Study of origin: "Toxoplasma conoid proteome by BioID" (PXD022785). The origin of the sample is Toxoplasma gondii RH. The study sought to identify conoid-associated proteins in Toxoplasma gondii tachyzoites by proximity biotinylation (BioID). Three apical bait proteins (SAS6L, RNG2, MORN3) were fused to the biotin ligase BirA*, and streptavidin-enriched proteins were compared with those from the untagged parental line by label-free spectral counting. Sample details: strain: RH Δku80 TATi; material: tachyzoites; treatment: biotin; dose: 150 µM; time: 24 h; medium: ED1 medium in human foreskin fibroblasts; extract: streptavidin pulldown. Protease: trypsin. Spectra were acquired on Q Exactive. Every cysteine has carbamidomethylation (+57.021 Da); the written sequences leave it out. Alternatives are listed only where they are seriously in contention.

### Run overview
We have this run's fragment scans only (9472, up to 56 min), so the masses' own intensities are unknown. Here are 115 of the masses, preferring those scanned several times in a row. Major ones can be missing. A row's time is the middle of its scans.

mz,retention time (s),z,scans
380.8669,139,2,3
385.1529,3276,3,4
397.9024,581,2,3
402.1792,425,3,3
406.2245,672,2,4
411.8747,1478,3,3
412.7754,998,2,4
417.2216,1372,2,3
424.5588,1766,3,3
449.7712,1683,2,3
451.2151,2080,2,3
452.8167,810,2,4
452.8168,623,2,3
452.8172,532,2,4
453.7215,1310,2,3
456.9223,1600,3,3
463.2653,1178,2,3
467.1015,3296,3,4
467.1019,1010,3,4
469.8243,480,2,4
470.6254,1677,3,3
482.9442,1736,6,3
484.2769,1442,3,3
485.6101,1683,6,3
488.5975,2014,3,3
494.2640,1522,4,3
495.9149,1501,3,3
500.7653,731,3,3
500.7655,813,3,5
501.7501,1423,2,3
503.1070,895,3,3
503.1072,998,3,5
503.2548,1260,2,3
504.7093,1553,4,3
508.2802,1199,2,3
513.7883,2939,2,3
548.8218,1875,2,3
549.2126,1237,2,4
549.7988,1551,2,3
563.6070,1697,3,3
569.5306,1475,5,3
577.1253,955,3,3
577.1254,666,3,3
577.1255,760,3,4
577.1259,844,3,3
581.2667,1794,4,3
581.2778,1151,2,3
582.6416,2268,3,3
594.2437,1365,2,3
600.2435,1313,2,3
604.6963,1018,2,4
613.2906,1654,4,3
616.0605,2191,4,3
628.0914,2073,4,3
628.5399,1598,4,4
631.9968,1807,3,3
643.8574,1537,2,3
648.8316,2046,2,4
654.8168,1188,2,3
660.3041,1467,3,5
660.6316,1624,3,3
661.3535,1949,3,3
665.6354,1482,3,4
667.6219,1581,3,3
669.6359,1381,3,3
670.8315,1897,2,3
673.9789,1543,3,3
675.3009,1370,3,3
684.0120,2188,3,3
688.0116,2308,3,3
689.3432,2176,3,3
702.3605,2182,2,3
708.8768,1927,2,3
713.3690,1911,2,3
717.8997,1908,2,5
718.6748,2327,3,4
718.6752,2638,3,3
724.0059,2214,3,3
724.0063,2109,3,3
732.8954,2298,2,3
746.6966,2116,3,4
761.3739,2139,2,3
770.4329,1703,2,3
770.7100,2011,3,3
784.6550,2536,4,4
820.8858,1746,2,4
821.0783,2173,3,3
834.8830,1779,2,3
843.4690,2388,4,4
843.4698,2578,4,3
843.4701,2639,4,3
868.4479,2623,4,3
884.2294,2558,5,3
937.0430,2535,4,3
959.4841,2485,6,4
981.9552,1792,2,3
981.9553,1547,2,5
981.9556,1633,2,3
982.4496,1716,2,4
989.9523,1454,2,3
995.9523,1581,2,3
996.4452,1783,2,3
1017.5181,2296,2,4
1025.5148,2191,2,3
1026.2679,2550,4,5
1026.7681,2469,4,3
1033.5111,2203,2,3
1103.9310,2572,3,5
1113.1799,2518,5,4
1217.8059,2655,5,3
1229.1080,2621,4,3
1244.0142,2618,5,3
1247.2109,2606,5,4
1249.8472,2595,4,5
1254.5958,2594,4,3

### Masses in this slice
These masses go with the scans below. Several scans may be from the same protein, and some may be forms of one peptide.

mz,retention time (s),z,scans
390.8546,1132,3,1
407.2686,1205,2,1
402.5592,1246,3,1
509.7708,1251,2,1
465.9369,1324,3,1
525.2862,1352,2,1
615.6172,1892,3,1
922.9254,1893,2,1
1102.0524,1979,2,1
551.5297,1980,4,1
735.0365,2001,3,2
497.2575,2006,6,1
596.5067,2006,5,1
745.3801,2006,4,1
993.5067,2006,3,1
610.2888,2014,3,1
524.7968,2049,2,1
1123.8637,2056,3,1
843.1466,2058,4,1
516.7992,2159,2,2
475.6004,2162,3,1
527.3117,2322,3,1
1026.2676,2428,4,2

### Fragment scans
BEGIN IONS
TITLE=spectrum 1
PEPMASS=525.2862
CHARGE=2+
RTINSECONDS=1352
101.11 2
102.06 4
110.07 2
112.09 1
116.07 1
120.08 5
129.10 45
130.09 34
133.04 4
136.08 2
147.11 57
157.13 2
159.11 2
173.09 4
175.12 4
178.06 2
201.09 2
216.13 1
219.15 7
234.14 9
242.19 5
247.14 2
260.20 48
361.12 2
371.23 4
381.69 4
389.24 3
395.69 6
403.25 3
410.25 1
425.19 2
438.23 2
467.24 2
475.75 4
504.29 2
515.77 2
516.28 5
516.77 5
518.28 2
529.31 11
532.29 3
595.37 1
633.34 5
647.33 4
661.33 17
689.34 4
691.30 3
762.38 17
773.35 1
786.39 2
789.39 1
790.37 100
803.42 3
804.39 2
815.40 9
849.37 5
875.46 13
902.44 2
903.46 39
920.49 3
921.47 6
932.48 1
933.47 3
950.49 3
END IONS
Peak labels:
m/z 147.11: y1 +K
m/z 260.20: y2 +L
m/z 389.24: y3 +E
m/z 518.28: y4 +E
m/z 647.33: y5 +E
m/z 803.42: y6 +R
m/z 950.49: y7 +F
m/z 475.75: y7(2+)
m/z 247.14: b2 +VF
m/z 403.25: b3 +R
m/z 532.29: b4 +E
m/z 661.33: b5 +E
m/z 790.37: b6 +E
m/z 395.69: b6(2+)
m/z 903.46: b7 +L
m/z 129.10: y1-18
m/z 130.09: y1-17
m/z 242.19: y2-18
m/z 371.23: y3-18
m/z 786.39: y6-17
m/z 932.48: y7-18
m/z 933.47: y7-17
m/z 467.24: y7-17(2+)
m/z 773.35: b6-17
m/z 219.15: a2
m/z 504.29: a4
m/z 633.34: a5
m/z 762.38: a6
m/z 875.46: a7
m/z 516.28: precursor-18(2+)
m/z 516.77: precursor-17(2+)
m/z 101.11: K immonium
m/z 102.06: E immonium
m/z 112.09: R-17 immonium
m/z 120.08: F immonium
Putative peptide: VFREEELK (0.99)
Protein: pyruvate carboxylase (TGRH88_026910, A0A7J6K8Z0)

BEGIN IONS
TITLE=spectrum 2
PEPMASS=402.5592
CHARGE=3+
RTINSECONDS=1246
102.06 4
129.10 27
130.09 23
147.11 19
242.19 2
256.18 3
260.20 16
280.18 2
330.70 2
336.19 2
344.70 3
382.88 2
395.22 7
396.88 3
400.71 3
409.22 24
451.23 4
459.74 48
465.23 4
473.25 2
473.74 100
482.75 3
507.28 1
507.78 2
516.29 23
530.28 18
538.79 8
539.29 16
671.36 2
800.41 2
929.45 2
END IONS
Relative to scan 1, the neutral mass is about 156.10 Da heavier. Recurring here: scan 1's y1 and y2. Moved by the same mass, divided by the ion's charge: scan 1's b6(2+) to 473.74 (b7(2+) here).
Peak labels:
m/z 147.11: y1 +K
m/z 260.20: y2 +L
m/z 256.18: b2 +RV
m/z 280.18: b4(2+) +FR
m/z 344.70: b5(2+) +E
m/z 409.22: b6(2+) +E
m/z 473.74: b7(2+) +E
m/z 530.28: b8(2+) +L
m/z 129.10: y1-18
m/z 130.09: y1-17
m/z 242.19: y2-18
m/z 671.36: b5-17
m/z 336.19: b5-17(2+)
m/z 800.41: b6-17
m/z 400.71: b6-17(2+)
m/z 929.45: b7-17
m/z 465.23: b7-17(2+)
m/z 396.88: precursor-17(3+)
m/z 102.06: E immonium
Putative peptide: RVFREEELK (0.99)
Protein: pyruvate carboxylase (TGRH88_026910, A0A7J6K8Z0)

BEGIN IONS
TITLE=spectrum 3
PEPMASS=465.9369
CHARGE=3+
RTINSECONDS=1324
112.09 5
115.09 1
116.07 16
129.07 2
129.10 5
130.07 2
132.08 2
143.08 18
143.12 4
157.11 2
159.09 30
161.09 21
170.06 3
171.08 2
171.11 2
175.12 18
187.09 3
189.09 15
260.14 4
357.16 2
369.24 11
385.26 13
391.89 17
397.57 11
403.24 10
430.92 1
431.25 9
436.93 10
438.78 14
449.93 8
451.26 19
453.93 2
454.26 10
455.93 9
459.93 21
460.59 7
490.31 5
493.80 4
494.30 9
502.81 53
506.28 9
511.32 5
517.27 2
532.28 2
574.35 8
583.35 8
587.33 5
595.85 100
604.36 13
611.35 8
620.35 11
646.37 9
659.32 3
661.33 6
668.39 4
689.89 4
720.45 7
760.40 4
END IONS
Peak labels:
m/z 175.12: y1 +R
m/z 385.26: y3 +PI
m/z 369.24: y6(2+) +PVR
m/z 511.32: y8(2+) +QR
m/z 604.36: y9(2+) +W
m/z 403.24: y9(3+)
m/z 436.93: y10(3+) +T
m/z 189.09: b2 +ST
m/z 659.32: b5 +WQR
m/z 506.28: b8(2+) +PVR
m/z 611.35: b10(2+) +PI
m/z 157.11: y1-18
m/z 720.45: y6-17
m/z 438.78: y7-17(2+)
m/z 502.81: y8-17(2+)
m/z 595.85: y9-17(2+)
m/z 646.37: y10-17(2+)
m/z 171.08: b2-18
m/z 357.16: b3-18
m/z 161.09: a2
m/z 459.93: precursor-18(3+)
m/z 112.09: R-17 immonium
m/z 159.09: W immonium
Putative peptide: STWQRPVRPIR (0.80)
Protein: pyruvate carboxylase (TGRH88_026910, A0A7J6K8Z0), if the peptide is right

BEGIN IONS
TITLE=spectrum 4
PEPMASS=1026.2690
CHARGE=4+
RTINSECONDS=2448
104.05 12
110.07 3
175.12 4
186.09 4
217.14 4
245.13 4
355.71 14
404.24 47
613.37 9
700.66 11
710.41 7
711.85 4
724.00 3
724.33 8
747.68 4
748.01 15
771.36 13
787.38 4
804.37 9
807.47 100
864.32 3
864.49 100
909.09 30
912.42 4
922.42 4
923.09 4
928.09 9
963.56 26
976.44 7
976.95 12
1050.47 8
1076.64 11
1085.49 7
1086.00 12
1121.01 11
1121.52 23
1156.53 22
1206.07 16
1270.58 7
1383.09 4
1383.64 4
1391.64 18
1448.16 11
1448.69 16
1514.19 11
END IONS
Peak labels:
m/z 175.12: y1 +R
m/z 613.37: y5
m/z 710.41: y6 +P
m/z 355.71: y6(2+)
m/z 807.47: y7 +P
m/z 404.24: y7(2+)
m/z 864.49: y8 +G
m/z 963.56: y9 +V
m/z 1076.64: y10 +L
m/z 787.38: b7
m/z 976.44: b18(2+)
m/z 1085.49: b20(2+) +FA
m/z 724.00: b20(3+)
m/z 1121.01: b21(2+) +A
m/z 747.68: b21(3+)
m/z 1156.53: b22(2+) +A
m/z 771.36: b22(3+)
m/z 1206.07: b23(2+) +V
m/z 804.37: b23(3+)
m/z 1270.58: b24(2+) +E
m/z 909.09: b26(3+) +NA
m/z 1391.64: b27(2+) +G
m/z 928.09: b27(3+)
m/z 1448.16: b28(2+) +L
m/z 186.09: internal NA
m/z 217.14: internal LM-28
m/z 245.13: internal LM
m/z 104.05: M immonium
m/z 110.07: H immonium
m/z 724.33: b20(3+) M+1
m/z 976.95: b18(2+) M+1
m/z 1086.00: b20(2+) M+1
Putative peptide: HNVDAIHPGYGFLSENAEFAAAVENAGLMLVGPPPEVIR (0.90)
Protein: pyruvate carboxylase (TGRH88_026910, A0A7J6K8Z0)

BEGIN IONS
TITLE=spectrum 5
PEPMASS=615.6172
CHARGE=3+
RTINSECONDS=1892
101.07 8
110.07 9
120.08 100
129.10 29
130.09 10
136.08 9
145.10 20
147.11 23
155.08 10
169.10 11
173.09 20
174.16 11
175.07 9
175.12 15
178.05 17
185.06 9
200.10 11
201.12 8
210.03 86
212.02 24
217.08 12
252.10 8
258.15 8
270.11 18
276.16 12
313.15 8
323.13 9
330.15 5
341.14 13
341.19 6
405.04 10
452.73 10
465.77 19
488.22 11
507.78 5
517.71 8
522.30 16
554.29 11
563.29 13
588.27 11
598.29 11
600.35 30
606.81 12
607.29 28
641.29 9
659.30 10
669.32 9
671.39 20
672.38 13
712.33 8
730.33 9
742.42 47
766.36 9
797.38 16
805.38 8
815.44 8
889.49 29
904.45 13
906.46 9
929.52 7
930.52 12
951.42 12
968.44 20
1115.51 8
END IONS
Peak labels:
m/z 147.11: y1 +K
m/z 276.16: y2 +E
m/z 522.30: y4 +FV
m/z 669.32: y5 +M(ox)
m/z 797.38: y7 +GA
m/z 968.44: y9 +GN
m/z 1115.51: y10 +F
m/z 173.09: b2 +AT
m/z 588.27: b6
m/z 659.30: b7 +A
m/z 730.33: b8 +A
m/z 129.10: y1-18
m/z 130.09: y1-17
m/z 258.15: y2-18
m/z 904.45: y9-64
m/z 951.42: y9-17
m/z 155.08: b2-18
m/z 641.29: b7-18
m/z 712.33: b8-18
m/z 145.10: a2
m/z 101.07: Q immonium
m/z 120.08: F immonium
Putative peptide: ATSEAQAAFGNGAM(ox)FVEK (0.90)
Protein: pyruvate carboxylase (TGRH88_026910, A0A7J6K8Z0)

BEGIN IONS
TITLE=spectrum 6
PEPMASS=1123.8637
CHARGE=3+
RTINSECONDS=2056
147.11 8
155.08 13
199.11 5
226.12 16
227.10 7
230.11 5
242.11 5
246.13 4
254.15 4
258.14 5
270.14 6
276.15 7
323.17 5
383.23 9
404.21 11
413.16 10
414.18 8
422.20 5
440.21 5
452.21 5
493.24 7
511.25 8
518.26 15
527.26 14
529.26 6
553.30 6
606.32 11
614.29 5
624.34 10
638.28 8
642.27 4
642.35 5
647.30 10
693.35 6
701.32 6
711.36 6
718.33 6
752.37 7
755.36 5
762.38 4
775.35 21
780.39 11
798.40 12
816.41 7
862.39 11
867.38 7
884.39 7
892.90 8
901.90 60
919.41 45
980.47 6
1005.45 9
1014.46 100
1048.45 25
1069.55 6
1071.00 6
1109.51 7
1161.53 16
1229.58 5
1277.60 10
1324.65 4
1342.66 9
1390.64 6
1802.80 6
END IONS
Peak labels:
m/z 147.11: y1 +K
m/z 276.15: y2 +E
m/z 404.21: y4 +GA
m/z 518.26: y5 +N
m/z 647.30: y6 +E
m/z 718.33: y7 +A
m/z 775.35: y8 +G
m/z 862.39: y9 +S
m/z 919.41: y10 +G
m/z 1048.45: y11 +E
m/z 1161.53: y12 +L
m/z 1390.64: y14 +TQ
m/z 1802.80: y18
m/z 901.90: y18(2+)
m/z 1014.46: y21(2+) +PGA
m/z 1071.00: y22(2+) +I
m/z 1277.60: y26(2+)
m/z 529.26: b6
m/z 642.35: b7 +L
m/z 816.41: b9 +SS
m/z 1069.55: b12 +PGV
m/z 1229.58: b13 +C
m/z 1342.66: b14 +I
m/z 258.14: y2-18
m/z 892.90: y18-18(2+)
m/z 1005.45: y21-18(2+)
m/z 242.11: b3-18
m/z 440.21: b5-18
m/z 511.25: b6-18
m/z 624.34: b7-18
m/z 711.36: b8-18
m/z 798.40: b9-18
m/z 1324.65: b14-18
m/z 155.08: internal PG
m/z 199.11: internal TP
m/z 226.12: internal PGA
m/z 227.10: internal PE
m/z 230.11: internal TQ
m/z 254.15: internal PGV
m/z 270.14: internal PTA
m/z 323.17: internal PGAP
m/z 383.23: internal PTAL
m/z 413.16: internal PEGE
m/z 414.18: internal PGVC
m/z 527.26: internal PGVCI
m/z 642.27: internal PEGETQ
Putative peptide: ASTPTALSSPGVCIPGAPEGETQLEGSGAENGAEK (0.99)
Protein: pyruvate carboxylase (TGRH88_026910, A0A7J6K8Z0)

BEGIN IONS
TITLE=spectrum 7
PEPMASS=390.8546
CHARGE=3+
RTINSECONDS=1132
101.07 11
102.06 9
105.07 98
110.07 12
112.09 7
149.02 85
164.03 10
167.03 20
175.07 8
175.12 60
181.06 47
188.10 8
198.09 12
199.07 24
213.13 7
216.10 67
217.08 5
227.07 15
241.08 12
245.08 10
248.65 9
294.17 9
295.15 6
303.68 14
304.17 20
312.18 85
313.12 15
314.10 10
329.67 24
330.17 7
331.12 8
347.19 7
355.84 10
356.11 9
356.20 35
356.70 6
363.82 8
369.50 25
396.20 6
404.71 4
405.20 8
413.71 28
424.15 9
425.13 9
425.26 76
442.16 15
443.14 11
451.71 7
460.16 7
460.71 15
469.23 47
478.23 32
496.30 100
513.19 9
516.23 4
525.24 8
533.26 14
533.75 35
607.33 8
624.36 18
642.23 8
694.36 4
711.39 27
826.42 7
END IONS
Peak labels:
m/z 175.12: y1 +R
m/z 312.18: y2 +H
m/z 425.26: y3 +L
m/z 213.13: y3(2+)
m/z 496.30: y4 +A
m/z 248.65: y4(2+)
m/z 624.36: y5 +Q
m/z 711.39: y6 +S
m/z 356.20: y6(2+)
m/z 826.42: y7 +D
m/z 413.71: y7(2+)
m/z 478.23: y8(2+) +E
m/z 216.10: b2 +SQ
m/z 460.16: b4 +ED
m/z 294.17: y2-18
m/z 295.15: y2-17
m/z 607.33: y5-17
m/z 304.17: y5-17(2+)
m/z 694.36: y6-17
m/z 347.19: y6-18(2+)
m/z 404.71: y7-18(2+)
m/z 405.20: y7-17(2+)
m/z 469.23: y8-18(2+)
m/z 533.26: y9-18(2+)
m/z 533.75: y9-17(2+)
m/z 198.09: b2-18
m/z 199.07: b2-17
m/z 442.16: b4-18
m/z 443.14: b4-17
m/z 188.10: a2
m/z 217.08: internal ED-28
m/z 227.07: internal ED-18
m/z 245.08: internal ED
m/z 313.12: internal DSQ-18
m/z 331.12: internal DSQ
m/z 101.07: Q immonium
m/z 102.06: E immonium
m/z 110.07: H immonium
m/z 112.09: R-17 immonium
Putative peptide: SQEDSQALHR (0.99)
Protein: pyruvate carboxylase (TGRH88_026910, A0A7J6K8Z0)

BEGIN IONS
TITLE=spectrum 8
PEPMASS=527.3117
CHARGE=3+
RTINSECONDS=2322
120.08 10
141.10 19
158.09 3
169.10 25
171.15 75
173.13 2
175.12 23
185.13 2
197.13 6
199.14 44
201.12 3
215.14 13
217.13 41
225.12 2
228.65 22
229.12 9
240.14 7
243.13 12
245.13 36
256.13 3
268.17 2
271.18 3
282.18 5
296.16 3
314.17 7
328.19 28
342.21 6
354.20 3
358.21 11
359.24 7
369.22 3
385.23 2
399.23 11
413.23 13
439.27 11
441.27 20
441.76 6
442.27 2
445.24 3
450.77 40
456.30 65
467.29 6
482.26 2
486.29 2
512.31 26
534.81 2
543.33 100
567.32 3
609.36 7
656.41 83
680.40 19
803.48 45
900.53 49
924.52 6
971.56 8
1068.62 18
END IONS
Peak labels:
m/z 175.12: y1 +R
m/z 359.24: y3 +AL
m/z 456.30: y4 +P
m/z 228.65: y4(2+)
m/z 543.33: y5 +S
m/z 656.41: y6 +L
m/z 803.48: y7 +F
m/z 900.53: y8 +P
m/z 450.77: y8(2+)
m/z 971.56: y9 +A
m/z 486.29: y9(2+)
m/z 1068.62: y10 +P
m/z 534.81: y10(2+)
m/z 199.14: b2 +VV
m/z 328.19: b3 +E
m/z 441.27: b4 +I
m/z 512.31: b5 +A
m/z 609.36: b6 +P
m/z 680.40: b7 +A
m/z 924.52: b9 +PF
m/z 158.09: y1-17
m/z 271.18: y2-17
m/z 439.27: y4-17
m/z 441.76: y8-18(2+)
m/z 171.15: a2
m/z 141.10: internal AP-28
m/z 169.10: internal AP
m/z 173.13: internal LS-28
m/z 185.13: internal IA
m/z 201.12: internal LS
m/z 215.14: internal EI-28
m/z 217.13: internal PF-28
m/z 225.12: internal EI-18
m/z 229.12: internal VE
m/z 240.14: internal APA
m/z 243.13: internal EI
m/z 245.13: internal PF
m/z 256.13: internal SPA
m/z 282.18: internal IAP
m/z 296.16: internal EIA-18
m/z 314.17: internal EIA
m/z 342.21: internal VEI
m/z 358.21: internal PFL
m/z 369.22: internal LSPA
m/z 445.24: internal PFLS
m/z 120.08: F immonium
Putative peptide: VVEIAPAPFLSPALR (0.99)
Protein: pyruvate carboxylase (TGRH88_026910, A0A7J6K8Z0)

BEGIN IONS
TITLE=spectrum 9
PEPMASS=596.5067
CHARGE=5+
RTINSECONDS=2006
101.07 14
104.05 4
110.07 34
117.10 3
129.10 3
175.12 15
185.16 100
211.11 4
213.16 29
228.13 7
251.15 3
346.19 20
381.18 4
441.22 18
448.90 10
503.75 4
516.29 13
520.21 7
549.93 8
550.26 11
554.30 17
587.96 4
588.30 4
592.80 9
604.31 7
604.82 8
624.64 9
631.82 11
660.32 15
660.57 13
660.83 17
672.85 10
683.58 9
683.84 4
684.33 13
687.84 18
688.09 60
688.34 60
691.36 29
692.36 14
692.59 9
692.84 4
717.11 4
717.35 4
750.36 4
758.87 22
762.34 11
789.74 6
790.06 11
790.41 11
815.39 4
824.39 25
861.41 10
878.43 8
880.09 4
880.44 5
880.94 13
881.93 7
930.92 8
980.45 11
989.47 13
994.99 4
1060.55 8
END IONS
Peak labels:
m/z 175.12: y1 +R
m/z 441.22: y3 +HE
m/z 554.30: y4 +L
m/z 691.36: y5 +H
m/z 346.19: y5(2+)
m/z 1060.55: y9
m/z 604.31: y10(2+) +F
m/z 672.85: y11(2+) +H
m/z 448.90: y11(3+)
m/z 758.87: y13(2+) +GD
m/z 824.39: y14(2+) +M
m/z 549.93: y14(3+)
m/z 880.94: y15(2+) +I
m/z 789.74: y20(3+)
m/z 880.09: y23(3+) +N(deam)GV
m/z 213.16: b2 +LV
m/z 750.36: y13-17(2+)
m/z 815.39: y14-18(2+)
m/z 185.16: a2
m/z 228.13: internal VQ
m/z 251.15: internal HI
m/z 101.07: Q immonium
m/z 104.05: M immonium
m/z 110.07: H immonium
m/z 550.26: y14(3+) M+1
m/z 604.82: y10(2+) M+1
Putative peptide: LVQN(deam)GVHIEVQIMGDHFGNVVHLHER (0.75) / LVQNGVHIEVQ(deam)IMGDHFGNVVHLHER (0.20)
The peaks do not settle the modification site.
Protein: pyruvate carboxylase (TGRH88_026910, A0A7J6K8Z0)

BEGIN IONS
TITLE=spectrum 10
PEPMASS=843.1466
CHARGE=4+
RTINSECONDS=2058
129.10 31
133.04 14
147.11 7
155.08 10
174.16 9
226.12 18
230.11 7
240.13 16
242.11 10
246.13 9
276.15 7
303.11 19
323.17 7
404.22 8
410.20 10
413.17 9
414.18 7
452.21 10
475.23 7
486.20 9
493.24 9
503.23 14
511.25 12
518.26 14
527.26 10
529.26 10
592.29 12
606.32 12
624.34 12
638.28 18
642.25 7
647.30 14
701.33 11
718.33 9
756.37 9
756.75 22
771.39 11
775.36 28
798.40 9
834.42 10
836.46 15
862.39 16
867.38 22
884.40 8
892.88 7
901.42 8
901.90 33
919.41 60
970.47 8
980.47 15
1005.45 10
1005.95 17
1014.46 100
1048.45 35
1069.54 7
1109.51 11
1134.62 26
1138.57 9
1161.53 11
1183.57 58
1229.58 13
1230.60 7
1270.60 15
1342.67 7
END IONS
The same neutral mass as scan 6, in a different charge state and at about the same time. Recurring here: scan 6's y7, y8, y9, y10, y11, y12, y18(2+) and y21(2+).
Peak labels:
m/z 147.11: y1 +K
m/z 276.15: y2 +E
m/z 404.22: y4 +GA
m/z 518.26: y5 +N
m/z 647.30: y6 +E
m/z 718.33: y7 +A
m/z 775.36: y8 +G
m/z 862.39: y9 +S
m/z 919.41: y10 +G
m/z 1048.45: y11 +E
m/z 1161.53: y12 +L
m/z 901.90: y18(2+)
m/z 1014.46: y21(2+) +PGA
m/z 529.26: b6
m/z 1229.58: b13
m/z 1342.67: b14 +I
m/z 129.10: y1-18
m/z 1005.45: y21-18(2+)
m/z 1005.95: y21-17(2+)
m/z 242.11: b3-18
m/z 511.25: b6-18
m/z 798.40: b9-18
m/z 155.08: internal PG
m/z 226.12: internal PGA
m/z 230.11: internal TQ
m/z 323.17: internal PGAP
m/z 413.17: internal PEGE
m/z 414.18: internal PGVC
m/z 452.21: internal PGAPE
m/z 527.26: internal PGVCI
m/z 133.04: C(cam) immonium
Putative peptide: ASTPTALSSPGVCIPGAPEGETQLEGSGAENGAEK (0.99)
Protein: pyruvate carboxylase (TGRH88_026910, A0A7J6K8Z0)

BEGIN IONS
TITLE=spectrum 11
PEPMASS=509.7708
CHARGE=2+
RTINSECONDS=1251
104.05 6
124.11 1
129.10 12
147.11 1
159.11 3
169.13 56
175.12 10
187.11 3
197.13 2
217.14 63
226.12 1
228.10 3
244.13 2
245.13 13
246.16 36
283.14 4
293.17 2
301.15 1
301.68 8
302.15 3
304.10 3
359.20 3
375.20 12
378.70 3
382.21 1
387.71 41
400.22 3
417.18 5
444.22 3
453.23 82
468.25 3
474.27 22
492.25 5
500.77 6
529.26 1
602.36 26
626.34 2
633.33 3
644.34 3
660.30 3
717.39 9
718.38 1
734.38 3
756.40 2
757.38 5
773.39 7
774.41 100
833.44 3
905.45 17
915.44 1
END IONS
Peak labels:
m/z 175.12: y1 +R
m/z 246.16: y2 +A
m/z 375.20: y3 +E
m/z 474.27: y4 +V
m/z 602.36: y5 +K
m/z 301.68: y5(2+)
m/z 717.39: y6 +D
m/z 359.20: y6(2+)
m/z 774.41: y7 +G
m/z 387.71: y7(2+)
m/z 905.45: y8 +M
m/z 453.23: y8(2+)
m/z 245.13: b2 +LM
m/z 302.15: b3 +G
m/z 417.18: b4 +D
m/z 644.34: b6 +KV
m/z 773.39: b7 +E
m/z 293.17: y5-17(2+)
m/z 756.40: y7-18
m/z 757.38: y7-17
m/z 378.70: y7-18(2+)
m/z 444.22: y8-18(2+)
m/z 626.34: b6-18
m/z 217.14: a2
m/z 500.77: precursor-18(2+)
m/z 244.13: internal DK
m/z 301.15: internal GDK
m/z 304.10: internal MGD
m/z 400.22: internal GDKV
m/z 104.05: M immonium
Putative peptide: LMGDKVEAR (0.99)
Protein: pyruvate carboxylase (TGRH88_026910, A0A7J6K8Z0)

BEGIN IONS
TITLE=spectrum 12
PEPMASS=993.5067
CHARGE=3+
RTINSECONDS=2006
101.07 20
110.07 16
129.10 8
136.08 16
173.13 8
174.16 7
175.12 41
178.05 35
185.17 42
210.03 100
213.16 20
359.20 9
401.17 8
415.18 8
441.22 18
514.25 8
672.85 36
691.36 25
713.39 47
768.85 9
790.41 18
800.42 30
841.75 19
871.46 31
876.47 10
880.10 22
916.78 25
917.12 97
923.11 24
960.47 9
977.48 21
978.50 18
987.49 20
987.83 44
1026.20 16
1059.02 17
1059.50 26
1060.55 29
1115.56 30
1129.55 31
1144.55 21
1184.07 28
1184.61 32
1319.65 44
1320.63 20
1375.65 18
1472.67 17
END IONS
Peak labels:
m/z 175.12: y1 +R
m/z 441.22: y3 +HE
m/z 691.36: y5 +HL
m/z 1060.55: y9
m/z 672.85: y11(2+) +HF
m/z 1059.02: y18(2+)
m/z 1115.56: y19(2+) +I
m/z 1319.65: y23(2+)
m/z 880.10: y23(3+)
m/z 213.16: b2 +LV
m/z 185.17: a2
m/z 987.49: precursor-18(3+)
m/z 987.83: precursor-17(3+)
m/z 101.07: Q immonium
m/z 110.07: H immonium
Putative peptide: LVQN(deam)GVHIEVQIMGDHFGNVVHLHER (0.90)
Protein: pyruvate carboxylase (TGRH88_026910, A0A7J6K8Z0)

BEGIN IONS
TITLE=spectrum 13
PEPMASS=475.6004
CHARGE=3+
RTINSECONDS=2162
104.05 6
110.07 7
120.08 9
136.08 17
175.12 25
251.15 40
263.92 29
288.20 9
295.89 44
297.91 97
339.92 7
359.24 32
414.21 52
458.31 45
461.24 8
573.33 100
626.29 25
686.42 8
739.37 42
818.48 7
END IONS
Peak labels:
m/z 175.12: y1 +R
m/z 288.20: y2 +L
m/z 359.24: y3 +A
m/z 458.31: y4 +V
m/z 573.33: y5 +D
m/z 686.42: y6 +I
m/z 251.15: b2 +LH
m/z 414.21: b3 +Y
m/z 626.29: b5 +PD
m/z 739.37: b6 +I
m/z 110.07: H immonium
m/z 136.08: Y immonium
Putative peptide: LHYPDIIDVALR (0.99)
Protein: pyruvate carboxylase (TGRH88_026910, A0A7J6K8Z0)

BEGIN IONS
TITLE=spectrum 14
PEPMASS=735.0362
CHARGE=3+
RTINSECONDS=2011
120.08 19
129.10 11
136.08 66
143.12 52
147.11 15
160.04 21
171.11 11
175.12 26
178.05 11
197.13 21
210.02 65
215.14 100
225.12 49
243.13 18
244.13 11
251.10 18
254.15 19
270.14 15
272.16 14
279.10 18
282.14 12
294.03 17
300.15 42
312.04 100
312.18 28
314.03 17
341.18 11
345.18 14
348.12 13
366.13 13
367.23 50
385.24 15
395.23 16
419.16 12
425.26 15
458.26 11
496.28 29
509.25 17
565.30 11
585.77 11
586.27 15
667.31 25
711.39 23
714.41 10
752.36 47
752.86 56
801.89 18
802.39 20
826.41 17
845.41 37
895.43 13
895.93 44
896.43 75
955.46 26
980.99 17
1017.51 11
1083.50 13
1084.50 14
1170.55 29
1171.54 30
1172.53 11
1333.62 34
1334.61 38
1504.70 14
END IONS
Relative to scan 7, the neutral mass is about 1032.54 Da heavier. Recurring here: scan 7's y1, y2, y3, y6 and y7.
Peak labels:
m/z 175.12: y1 +R
m/z 312.18: y2 +H
m/z 425.26: y3 +L
m/z 711.39: y6 +SQA
m/z 826.41: y7 +D
m/z 955.46: y8 +E
m/z 1170.55: y10 +SQ
m/z 585.77: y10(2+)
m/z 1333.62: y11 +Y
m/z 667.31: y11(2+)
m/z 752.36: y13(2+) +GI
m/z 801.89: y14(2+) +V
m/z 845.41: y15(2+) +S
m/z 895.93: y16(2+) +T
m/z 980.99: y18(2+) +GI
m/z 243.13: b2 +EL
m/z 300.15: b3 +G
m/z 225.12: b2-18
m/z 282.14: b3-18
m/z 395.23: b4-18
m/z 496.28: b5-18
m/z 215.14: a2
m/z 272.16: a3
m/z 143.12: internal LG-28
m/z 171.11: internal LG
m/z 244.13: internal SVG
m/z 251.10: internal YS
m/z 345.18: internal TSVG
m/z 385.24: internal LGIT
m/z 136.08: Y immonium
m/z 586.27: y10(2+) M+1
m/z 752.86: y13(2+) M+1
m/z 802.39: y14(2+) M+1
m/z 896.43: y16(2+) M+1
m/z 1171.54: y10 M+1
m/z 1334.61: y11 M+1
Putative peptide: ELGITSVGIYSQEDSQALHR (0.99)
Protein: pyruvate carboxylase (TGRH88_026910, A0A7J6K8Z0)

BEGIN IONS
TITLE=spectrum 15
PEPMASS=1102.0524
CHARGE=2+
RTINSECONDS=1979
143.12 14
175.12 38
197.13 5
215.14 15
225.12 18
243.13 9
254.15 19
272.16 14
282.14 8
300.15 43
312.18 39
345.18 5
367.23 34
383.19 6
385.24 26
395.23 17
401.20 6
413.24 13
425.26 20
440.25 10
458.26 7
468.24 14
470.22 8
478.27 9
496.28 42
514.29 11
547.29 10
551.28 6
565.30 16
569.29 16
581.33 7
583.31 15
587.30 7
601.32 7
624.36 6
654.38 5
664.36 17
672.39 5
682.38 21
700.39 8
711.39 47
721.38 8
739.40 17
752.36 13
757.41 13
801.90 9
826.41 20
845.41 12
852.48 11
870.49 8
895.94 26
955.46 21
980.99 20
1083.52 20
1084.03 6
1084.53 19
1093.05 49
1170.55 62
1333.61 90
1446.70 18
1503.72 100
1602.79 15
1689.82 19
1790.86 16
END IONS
The same neutral mass as scan 14, in a different charge state. The peaks in common include scan 14's y8, y10, y11, y13(2+), y14(2+), y15(2+), y16(2+) and y18(2+).
Peak labels:
m/z 175.12: y1 +R
m/z 312.18: y2 +H
m/z 425.26: y3 +L
m/z 624.36: y5 +QA
m/z 711.39: y6 +S
m/z 826.41: y7 +D
m/z 955.46: y8 +E
m/z 1083.52: y9 +Q
m/z 1170.55: y10 +S
m/z 1333.61: y11 +Y
m/z 1446.70: y12 +I
m/z 1503.72: y13 +G
m/z 752.36: y13(2+)
m/z 1602.79: y14 +V
m/z 801.90: y14(2+)
m/z 1689.82: y15 +S
m/z 845.41: y15(2+)
m/z 1790.86: y16 +T
m/z 895.94: y16(2+)
m/z 980.99: y18(2+) +GI
m/z 243.13: b2 +EL
m/z 300.15: b3 +G
m/z 413.24: b4 +I
m/z 514.29: b5 +T
m/z 601.32: b6 +S
m/z 700.39: b7 +V
m/z 757.41: b8 +G
m/z 870.49: b9 +I
m/z 225.12: b2-18
m/z 282.14: b3-18
m/z 395.23: b4-18
m/z 496.28: b5-18
m/z 583.31: b6-18
m/z 682.38: b7-18
m/z 739.40: b8-18
m/z 852.48: b9-18
m/z 215.14: a2
m/z 272.16: a3
m/z 385.24: a4
m/z 672.39: a7
m/z 1093.05: precursor-18(2+)
m/z 345.18: internal TSVG
Putative peptide: ELGITSVGIYSQEDSQALHR (0.99)
Protein: pyruvate carboxylase (TGRH88_026910, A0A7J6K8Z0)

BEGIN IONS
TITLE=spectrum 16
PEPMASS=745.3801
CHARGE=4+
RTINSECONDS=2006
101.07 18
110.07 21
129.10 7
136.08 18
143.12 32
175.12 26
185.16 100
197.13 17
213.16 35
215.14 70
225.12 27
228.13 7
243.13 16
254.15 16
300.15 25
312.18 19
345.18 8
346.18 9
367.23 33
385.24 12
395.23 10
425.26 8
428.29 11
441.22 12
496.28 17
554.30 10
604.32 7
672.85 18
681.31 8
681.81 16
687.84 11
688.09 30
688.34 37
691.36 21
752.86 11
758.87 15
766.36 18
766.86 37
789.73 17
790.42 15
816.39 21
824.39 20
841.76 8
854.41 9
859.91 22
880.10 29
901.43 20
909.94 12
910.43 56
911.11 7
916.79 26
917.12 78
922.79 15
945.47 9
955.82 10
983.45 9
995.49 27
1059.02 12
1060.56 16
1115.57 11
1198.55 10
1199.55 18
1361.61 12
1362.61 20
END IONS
Same neutral mass as scan 12, in a different charge state and at about the same time. Recurring here: scan 12's y1, y3, y5, y9, y11(2+), y18(2+), y19(2+) and y23(3+).
Peak labels:
m/z 175.12: y1 +R
m/z 441.22: y3 +HE
m/z 554.30: y4 +L
m/z 691.36: y5 +H
m/z 346.18: y5(2+)
m/z 790.42: y6 +V
m/z 1060.56: y9 +GNV
m/z 604.32: y10(2+) +F
m/z 672.85: y11(2+) +H
m/z 758.87: y13(2+) +GD
m/z 824.39: y14(2+) +M
m/z 1059.02: y18(2+)
m/z 1115.57: y19(2+) +I
m/z 789.73: y20(3+) +H
m/z 841.76: y22(3+) +GV
m/z 880.10: y23(3+) +N(deam)
m/z 922.79: y24(3+) +Q
m/z 955.82: y25(3+) +V
m/z 213.16: b2 +LV
m/z 185.16: a2
m/z 101.07: Q immonium
m/z 110.07: H immonium
Putative peptide: LVQN(deam)GVHIEVQIMGDHFGNVVHLHER (0.90)
Protein: pyruvate carboxylase (TGRH88_026910, A0A7J6K8Z0)

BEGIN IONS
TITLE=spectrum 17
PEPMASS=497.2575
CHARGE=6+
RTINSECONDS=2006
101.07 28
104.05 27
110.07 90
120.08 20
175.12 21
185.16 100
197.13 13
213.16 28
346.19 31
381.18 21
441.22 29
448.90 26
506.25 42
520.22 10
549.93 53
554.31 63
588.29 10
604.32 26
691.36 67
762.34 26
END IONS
The same neutral mass as scan 12, in a different charge state and at about the same time. Shared peaks include scan 12's b2, y1, y3 and y5.
Peak labels:
m/z 175.12: y1 +R
m/z 441.22: y3 +HE
m/z 554.31: y4 +L
m/z 691.36: y5 +H
m/z 346.19: y5(2+)
m/z 604.32: y10(2+)
m/z 448.90: y11(3+) +H
m/z 506.25: y13(3+) +GD
m/z 549.93: y14(3+) +M
m/z 213.16: b2 +LV
m/z 185.16: a2
m/z 101.07: Q immonium
m/z 104.05: M immonium
m/z 110.07: H immonium
m/z 120.08: F immonium
Putative peptide: LVQN(deam)GVHIEVQIMGDHFGNVVHLHER (0.70) / LVQNGVHIEVQIMGDHFGNVVHLHER with an M+1 precursor (0.10)
The 1 Da shift has two readings: isotope or deamidation.
Protein: pyruvate carboxylase (TGRH88_026910, A0A7J6K8Z0), if the peptide is right

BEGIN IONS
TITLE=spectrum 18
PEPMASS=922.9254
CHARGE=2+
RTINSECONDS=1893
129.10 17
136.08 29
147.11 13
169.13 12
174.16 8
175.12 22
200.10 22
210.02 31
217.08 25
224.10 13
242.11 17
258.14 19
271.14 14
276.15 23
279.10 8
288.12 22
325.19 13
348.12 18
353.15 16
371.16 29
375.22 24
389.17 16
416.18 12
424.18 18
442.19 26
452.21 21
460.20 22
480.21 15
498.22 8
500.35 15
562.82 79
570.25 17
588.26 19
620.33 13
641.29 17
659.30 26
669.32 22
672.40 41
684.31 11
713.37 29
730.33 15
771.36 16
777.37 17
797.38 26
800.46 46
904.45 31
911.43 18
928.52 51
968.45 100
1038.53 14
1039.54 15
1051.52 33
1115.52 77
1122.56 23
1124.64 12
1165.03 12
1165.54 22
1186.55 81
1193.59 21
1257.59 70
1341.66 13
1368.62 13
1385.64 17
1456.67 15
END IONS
The same neutral mass as scan 5, at another charge and at about the same time. The peaks in common include scan 5's b7, b8, y1, y2, y5, y7, y9 and y10.
Peak labels:
m/z 147.11: y1 +K
m/z 276.15: y2 +E
m/z 375.22: y3 +V
m/z 669.32: y5 +M(ox)F
m/z 797.38: y7 +GA
m/z 911.43: y8 +N
m/z 968.45: y9 +G
m/z 1115.52: y10 +F
m/z 1186.55: y11 +A
m/z 1257.59: y12 +A
m/z 1385.64: y13 +Q
m/z 1456.67: y14 +A
m/z 389.17: b4
m/z 460.20: b5 +A
m/z 588.26: b6 +Q
m/z 659.30: b7 +A
m/z 730.33: b8 +A
m/z 129.10: y1-18
m/z 258.14: y2-18
m/z 904.45: y9-64
m/z 1051.52: y10-64
m/z 1122.56: y11-64
m/z 1193.59: y12-64
m/z 1368.62: y13-17
m/z 684.31: y13-18(2+)
m/z 242.11: b3-18
m/z 371.16: b4-18
m/z 442.19: b5-18
m/z 570.25: b6-18
m/z 641.29: b7-18
m/z 200.10: internal AQ
m/z 217.08: internal SE
m/z 271.14: internal AQA
m/z 288.12: internal SEA
m/z 416.18: internal SEAQ
Putative peptide: ATSEAQAAFGNGAM(ox)FVEK (0.99)
Protein: pyruvate carboxylase (TGRH88_026910, A0A7J6K8Z0)

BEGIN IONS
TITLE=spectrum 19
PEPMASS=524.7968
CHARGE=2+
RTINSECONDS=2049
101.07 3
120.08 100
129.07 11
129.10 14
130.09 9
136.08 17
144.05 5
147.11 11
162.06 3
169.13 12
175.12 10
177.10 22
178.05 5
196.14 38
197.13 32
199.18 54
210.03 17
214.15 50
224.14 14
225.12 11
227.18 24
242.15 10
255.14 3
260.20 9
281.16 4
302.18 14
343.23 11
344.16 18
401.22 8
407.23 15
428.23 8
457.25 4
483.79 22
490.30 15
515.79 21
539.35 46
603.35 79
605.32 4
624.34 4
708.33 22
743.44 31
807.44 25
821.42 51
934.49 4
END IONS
Peak labels:
m/z 147.11: y1 +K
m/z 260.20: y2 +L
m/z 407.23: y3 +M(ox)
m/z 603.35: y5 +PV
m/z 302.18: y5(2+)
m/z 807.44: y7 +GF
m/z 242.15: b2 +QI
m/z 129.10: y1-18
m/z 130.09: y1-17
m/z 343.23: y3-64
m/z 539.35: y5-64
m/z 743.44: y7-64
m/z 224.14: b2-18
m/z 225.12: b2-17
m/z 281.16: b3-18
m/z 428.23: b4-18
m/z 101.07: a1
m/z 214.15: a2
m/z 515.79: precursor-18(2+)
m/z 169.13: internal PV-28
m/z 197.13: internal PV
m/z 344.16: internal PVM(ox)
m/z 401.22: internal GFPV
m/z 457.25: internal PVM(ox)L
m/z 120.08: F immonium
Putative peptide: QIGFPVM(ox)LK (0.99)
Protein: pyruvate carboxylase (TGRH88_026910, A0A7J6K8Z0)

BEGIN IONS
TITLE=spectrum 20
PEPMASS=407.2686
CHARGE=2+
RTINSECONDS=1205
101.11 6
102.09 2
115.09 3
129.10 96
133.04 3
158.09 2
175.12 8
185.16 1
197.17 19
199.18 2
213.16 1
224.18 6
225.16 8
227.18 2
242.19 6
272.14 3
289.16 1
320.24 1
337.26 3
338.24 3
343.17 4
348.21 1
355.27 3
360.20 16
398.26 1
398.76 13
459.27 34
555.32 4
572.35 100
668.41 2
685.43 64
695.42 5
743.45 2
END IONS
Peak labels:
m/z 175.12: y1 +R
m/z 289.16: y2 +N
m/z 360.20: y3 +A
m/z 459.27: y4 +V
m/z 572.35: y5 +L
m/z 685.43: y6 +L
m/z 242.19: b2 +KL
m/z 355.27: b3 +L
m/z 158.09: y1-17
m/z 272.14: y2-17
m/z 343.17: y3-17
m/z 555.32: y5-17
m/z 668.41: y6-17
m/z 224.18: b2-18
m/z 225.16: b2-17
m/z 337.26: b3-18
m/z 338.24: b3-17
m/z 101.11: a1
m/z 398.26: precursor-18(2+)
m/z 398.76: precursor-17(2+)
m/z 185.16: internal LV-28
m/z 199.18: internal LL-28
m/z 213.16: internal LV
m/z 227.18: internal LL
Putative peptide: KLLVANR (0.99)
Protein: pyruvate carboxylase (TGRH88_026910, A0A7J6K8Z0)

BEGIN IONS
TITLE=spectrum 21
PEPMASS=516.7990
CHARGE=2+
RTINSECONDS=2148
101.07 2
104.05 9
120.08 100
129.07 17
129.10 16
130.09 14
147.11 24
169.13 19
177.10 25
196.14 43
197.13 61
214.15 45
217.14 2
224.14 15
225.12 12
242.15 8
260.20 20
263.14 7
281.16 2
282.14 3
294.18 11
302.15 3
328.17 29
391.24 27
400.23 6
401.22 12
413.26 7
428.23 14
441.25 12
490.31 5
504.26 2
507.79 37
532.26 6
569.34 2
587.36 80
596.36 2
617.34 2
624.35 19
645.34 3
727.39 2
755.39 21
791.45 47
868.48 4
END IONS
Relative to scan 19, the neutral mass is about 16.00 Da lighter. Recurring here: that scan's b2, y1 and y2. Shifted by that mass, divided by the ion's charge: that scan's y3 to 391.24, y5 to 587.36, y5(2+) to 294.18, y7 to 791.45.
Peak labels:
m/z 147.11: y1 +K
m/z 260.20: y2 +L
m/z 391.24: y3 +M
m/z 490.31: y4 +V
m/z 587.36: y5 +P
m/z 294.18: y5(2+)
m/z 791.45: y7 +GF
m/z 242.15: b2 +QI
m/z 129.10: y1-18
m/z 130.09: y1-17
m/z 224.14: b2-18
m/z 225.12: b2-17
m/z 281.16: b3-18
m/z 282.14: b3-17
m/z 428.23: b4-18
m/z 624.35: b6-18
m/z 755.39: b7-18
m/z 868.48: b8-18
m/z 101.07: a1
m/z 214.15: a2
m/z 507.79: precursor-18(2+)
m/z 169.13: internal PV-28
m/z 197.13: internal PV
m/z 302.15: internal GFP
m/z 328.17: internal PVM
m/z 401.22: internal GFPV
m/z 441.25: internal PVML
m/z 104.05: M immonium
m/z 120.08: F immonium
Putative peptide: QIGFPVMLK (0.99)
Protein: pyruvate carboxylase (TGRH88_026910, A0A7J6K8Z0)

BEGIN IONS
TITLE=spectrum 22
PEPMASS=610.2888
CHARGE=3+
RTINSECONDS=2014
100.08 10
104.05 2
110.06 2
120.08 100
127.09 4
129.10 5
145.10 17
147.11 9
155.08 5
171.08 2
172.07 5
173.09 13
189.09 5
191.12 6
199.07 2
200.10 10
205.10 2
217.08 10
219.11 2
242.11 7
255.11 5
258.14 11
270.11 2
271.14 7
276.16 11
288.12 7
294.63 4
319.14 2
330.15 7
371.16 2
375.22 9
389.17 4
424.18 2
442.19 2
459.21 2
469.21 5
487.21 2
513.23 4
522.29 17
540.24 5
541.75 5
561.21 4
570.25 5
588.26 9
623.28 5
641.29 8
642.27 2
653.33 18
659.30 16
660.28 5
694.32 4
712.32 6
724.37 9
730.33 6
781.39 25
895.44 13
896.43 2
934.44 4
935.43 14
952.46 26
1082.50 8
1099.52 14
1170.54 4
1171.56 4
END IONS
Compared with scan 5, the neutral mass is about 15.99 Da lighter. Recurring here: scan 5's b2, b6, b7, b8, y1, y2 and y4. Moved by the same mass: that scan's y5 to 653.33, y7 to 781.39, y9 to 952.46, y10 to 1099.52.
Peak labels:
m/z 147.11: y1 +K
m/z 276.16: y2 +E
m/z 375.22: y3 +V
m/z 522.29: y4 +F
m/z 653.33: y5 +M
m/z 724.37: y6 +A
m/z 781.39: y7 +G
m/z 895.44: y8 +N
m/z 952.46: y9 +G
m/z 1099.52: y10 +F
m/z 1170.54: y11 +A
m/z 173.09: b2 +AT
m/z 389.17: b4 +SE
m/z 588.26: b6 +AQ
m/z 659.30: b7 +A
m/z 730.33: b8 +A
m/z 934.44: b10 +FG
m/z 129.10: y1-18
m/z 258.14: y2-18
m/z 935.43: y9-17
m/z 1082.50: y10-17
m/z 541.75: y10-17(2+)
m/z 155.08: b2-18
m/z 242.11: b3-18
m/z 371.16: b4-18
m/z 442.19: b5-18
m/z 570.25: b6-18
m/z 641.29: b7-18
m/z 642.27: b7-17
m/z 712.32: b8-18
m/z 145.10: a2
m/z 171.08: internal TS-18
m/z 172.07: internal GN
m/z 189.09: internal TS
m/z 191.12: internal AF-28
m/z 199.07: internal SE-18
m/z 200.10: internal AQ
m/z 205.10: internal FG
m/z 217.08: internal SE
m/z 219.11: internal AF
m/z 270.11: internal SEA-18
m/z 271.14: internal AQA
m/z 288.12: internal SEA
m/z 319.14: internal FGN
m/z 104.05: M immonium
m/z 120.08: F immonium
Putative peptide: ATSEAQAAFGNGAMFVEK (0.99)
Protein: pyruvate carboxylase (TGRH88_026910, A0A7J6K8Z0)

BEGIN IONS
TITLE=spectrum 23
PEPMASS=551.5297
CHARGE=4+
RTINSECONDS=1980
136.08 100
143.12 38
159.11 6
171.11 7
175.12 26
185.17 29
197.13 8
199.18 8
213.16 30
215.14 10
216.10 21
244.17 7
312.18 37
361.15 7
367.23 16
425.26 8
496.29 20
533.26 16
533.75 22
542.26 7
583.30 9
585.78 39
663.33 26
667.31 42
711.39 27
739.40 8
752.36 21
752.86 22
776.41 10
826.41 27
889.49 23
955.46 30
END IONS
The same neutral mass as scan 15, in a different charge state and at about the same time. Shared peaks include that scan's y1, y2, y3, y6, y7, y8 and y13(2+).
Peak labels:
m/z 175.12: y1 +R
m/z 312.18: y2 +H
m/z 425.26: y3 +L
m/z 711.39: y6 +SQA
m/z 826.41: y7 +D
m/z 955.46: y8 +E
m/z 542.26: y9(2+) +Q
m/z 585.78: y10(2+) +S
m/z 667.31: y11(2+) +Y
m/z 752.36: y13(2+) +GI
m/z 533.26: y9-18(2+)
m/z 533.75: y9-17(2+)
m/z 583.30: b6-18
m/z 739.40: b8-18
m/z 215.14: a2
m/z 143.12: internal LG-28
m/z 171.11: internal LG
m/z 216.10: internal SQ
m/z 136.08: Y immonium
m/z 752.86: y13(2+) M+1
Putative peptide: ELGITSVGIYSQEDSQALHR (0.99)
Protein: pyruvate carboxylase (TGRH88_026910, A0A7J6K8Z0)

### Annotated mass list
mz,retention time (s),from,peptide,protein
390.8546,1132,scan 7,SQEDSQALHR,pyruvate carboxylase (A0A7J6K8Z0)
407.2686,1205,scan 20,KLLVANR,pyruvate carboxylase (A0A7J6K8Z0)
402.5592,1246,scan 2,RVFREEELK,pyruvate carboxylase (A0A7J6K8Z0)
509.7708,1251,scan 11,LMGDKVEAR,pyruvate carboxylase (A0A7J6K8Z0)
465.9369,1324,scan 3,STWQRPVRPIR (uncertain),"pyruvate carboxylase (A0A7J6K8Z0), if the peptide is right"
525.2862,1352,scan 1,VFREEELK,pyruvate carboxylase (A0A7J6K8Z0)
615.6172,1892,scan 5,ATSEAQAAFGNGAM(ox)FVEK,pyruvate carboxylase (A0A7J6K8Z0)
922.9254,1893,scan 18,ATSEAQAAFGNGAM(ox)FVEK,pyruvate carboxylase (A0A7J6K8Z0)
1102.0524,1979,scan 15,ELGITSVGIYSQEDSQALHR,pyruvate carboxylase (A0A7J6K8Z0)
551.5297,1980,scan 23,ELGITSVGIYSQEDSQALHR,pyruvate carboxylase (A0A7J6K8Z0)
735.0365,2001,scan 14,ELGITSVGIYSQEDSQALHR,pyruvate carboxylase (A0A7J6K8Z0)
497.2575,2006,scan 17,LVQN(deam)GVHIEVQIMGDHFGNVVHLHER (uncertain),"pyruvate carboxylase (A0A7J6K8Z0), if the peptide is right"
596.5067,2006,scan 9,LVQN(deam)GVHIEVQIMGDHFGNVVHLHER (site uncertain),pyruvate carboxylase (A0A7J6K8Z0)
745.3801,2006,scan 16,LVQN(deam)GVHIEVQIMGDHFGNVVHLHER,pyruvate carboxylase (A0A7J6K8Z0)
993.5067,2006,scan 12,LVQN(deam)GVHIEVQIMGDHFGNVVHLHER,pyruvate carboxylase (A0A7J6K8Z0)
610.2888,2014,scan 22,ATSEAQAAFGNGAMFVEK,pyruvate carboxylase (A0A7J6K8Z0)
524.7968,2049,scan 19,QIGFPVM(ox)LK,pyruvate carboxylase (A0A7J6K8Z0)
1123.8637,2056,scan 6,ASTPTALSSPGVCIPGAPEGETQLEGSGAENGAEK,pyruvate carboxylase (A0A7J6K8Z0)
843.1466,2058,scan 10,ASTPTALSSPGVCIPGAPEGETQLEGSGAENGAEK,pyruvate carboxylase (A0A7J6K8Z0)
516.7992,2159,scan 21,QIGFPVMLK,pyruvate carboxylase (A0A7J6K8Z0)
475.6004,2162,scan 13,LHYPDIIDVALR,pyruvate carboxylase (A0A7J6K8Z0)
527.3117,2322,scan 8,VVEIAPAPFLSPALR,pyruvate carboxylase (A0A7J6K8Z0)
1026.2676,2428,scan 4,HNVDAIHPGYGFLSENAEFAAAVENAGLMLVGPPPEVIR,pyruvate carboxylase (A0A7J6K8Z0)

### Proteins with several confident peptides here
- Scans 1, 2, 4, 5, 6, 7, 8, 9, 10, 11, 12, 13, 14, 15, 16, 18, 19, 20, 21, 22 and 23: 13 peptides of pyruvate carboxylase (TGRH88_026910, A0A7J6K8Z0). These scans cover residues 166-200, 212-218, 231-250, 270-329, 359-367, 379-387, 393-436 and 447-461 of its 1391 residues. Scans 3 and 17 may belong here too.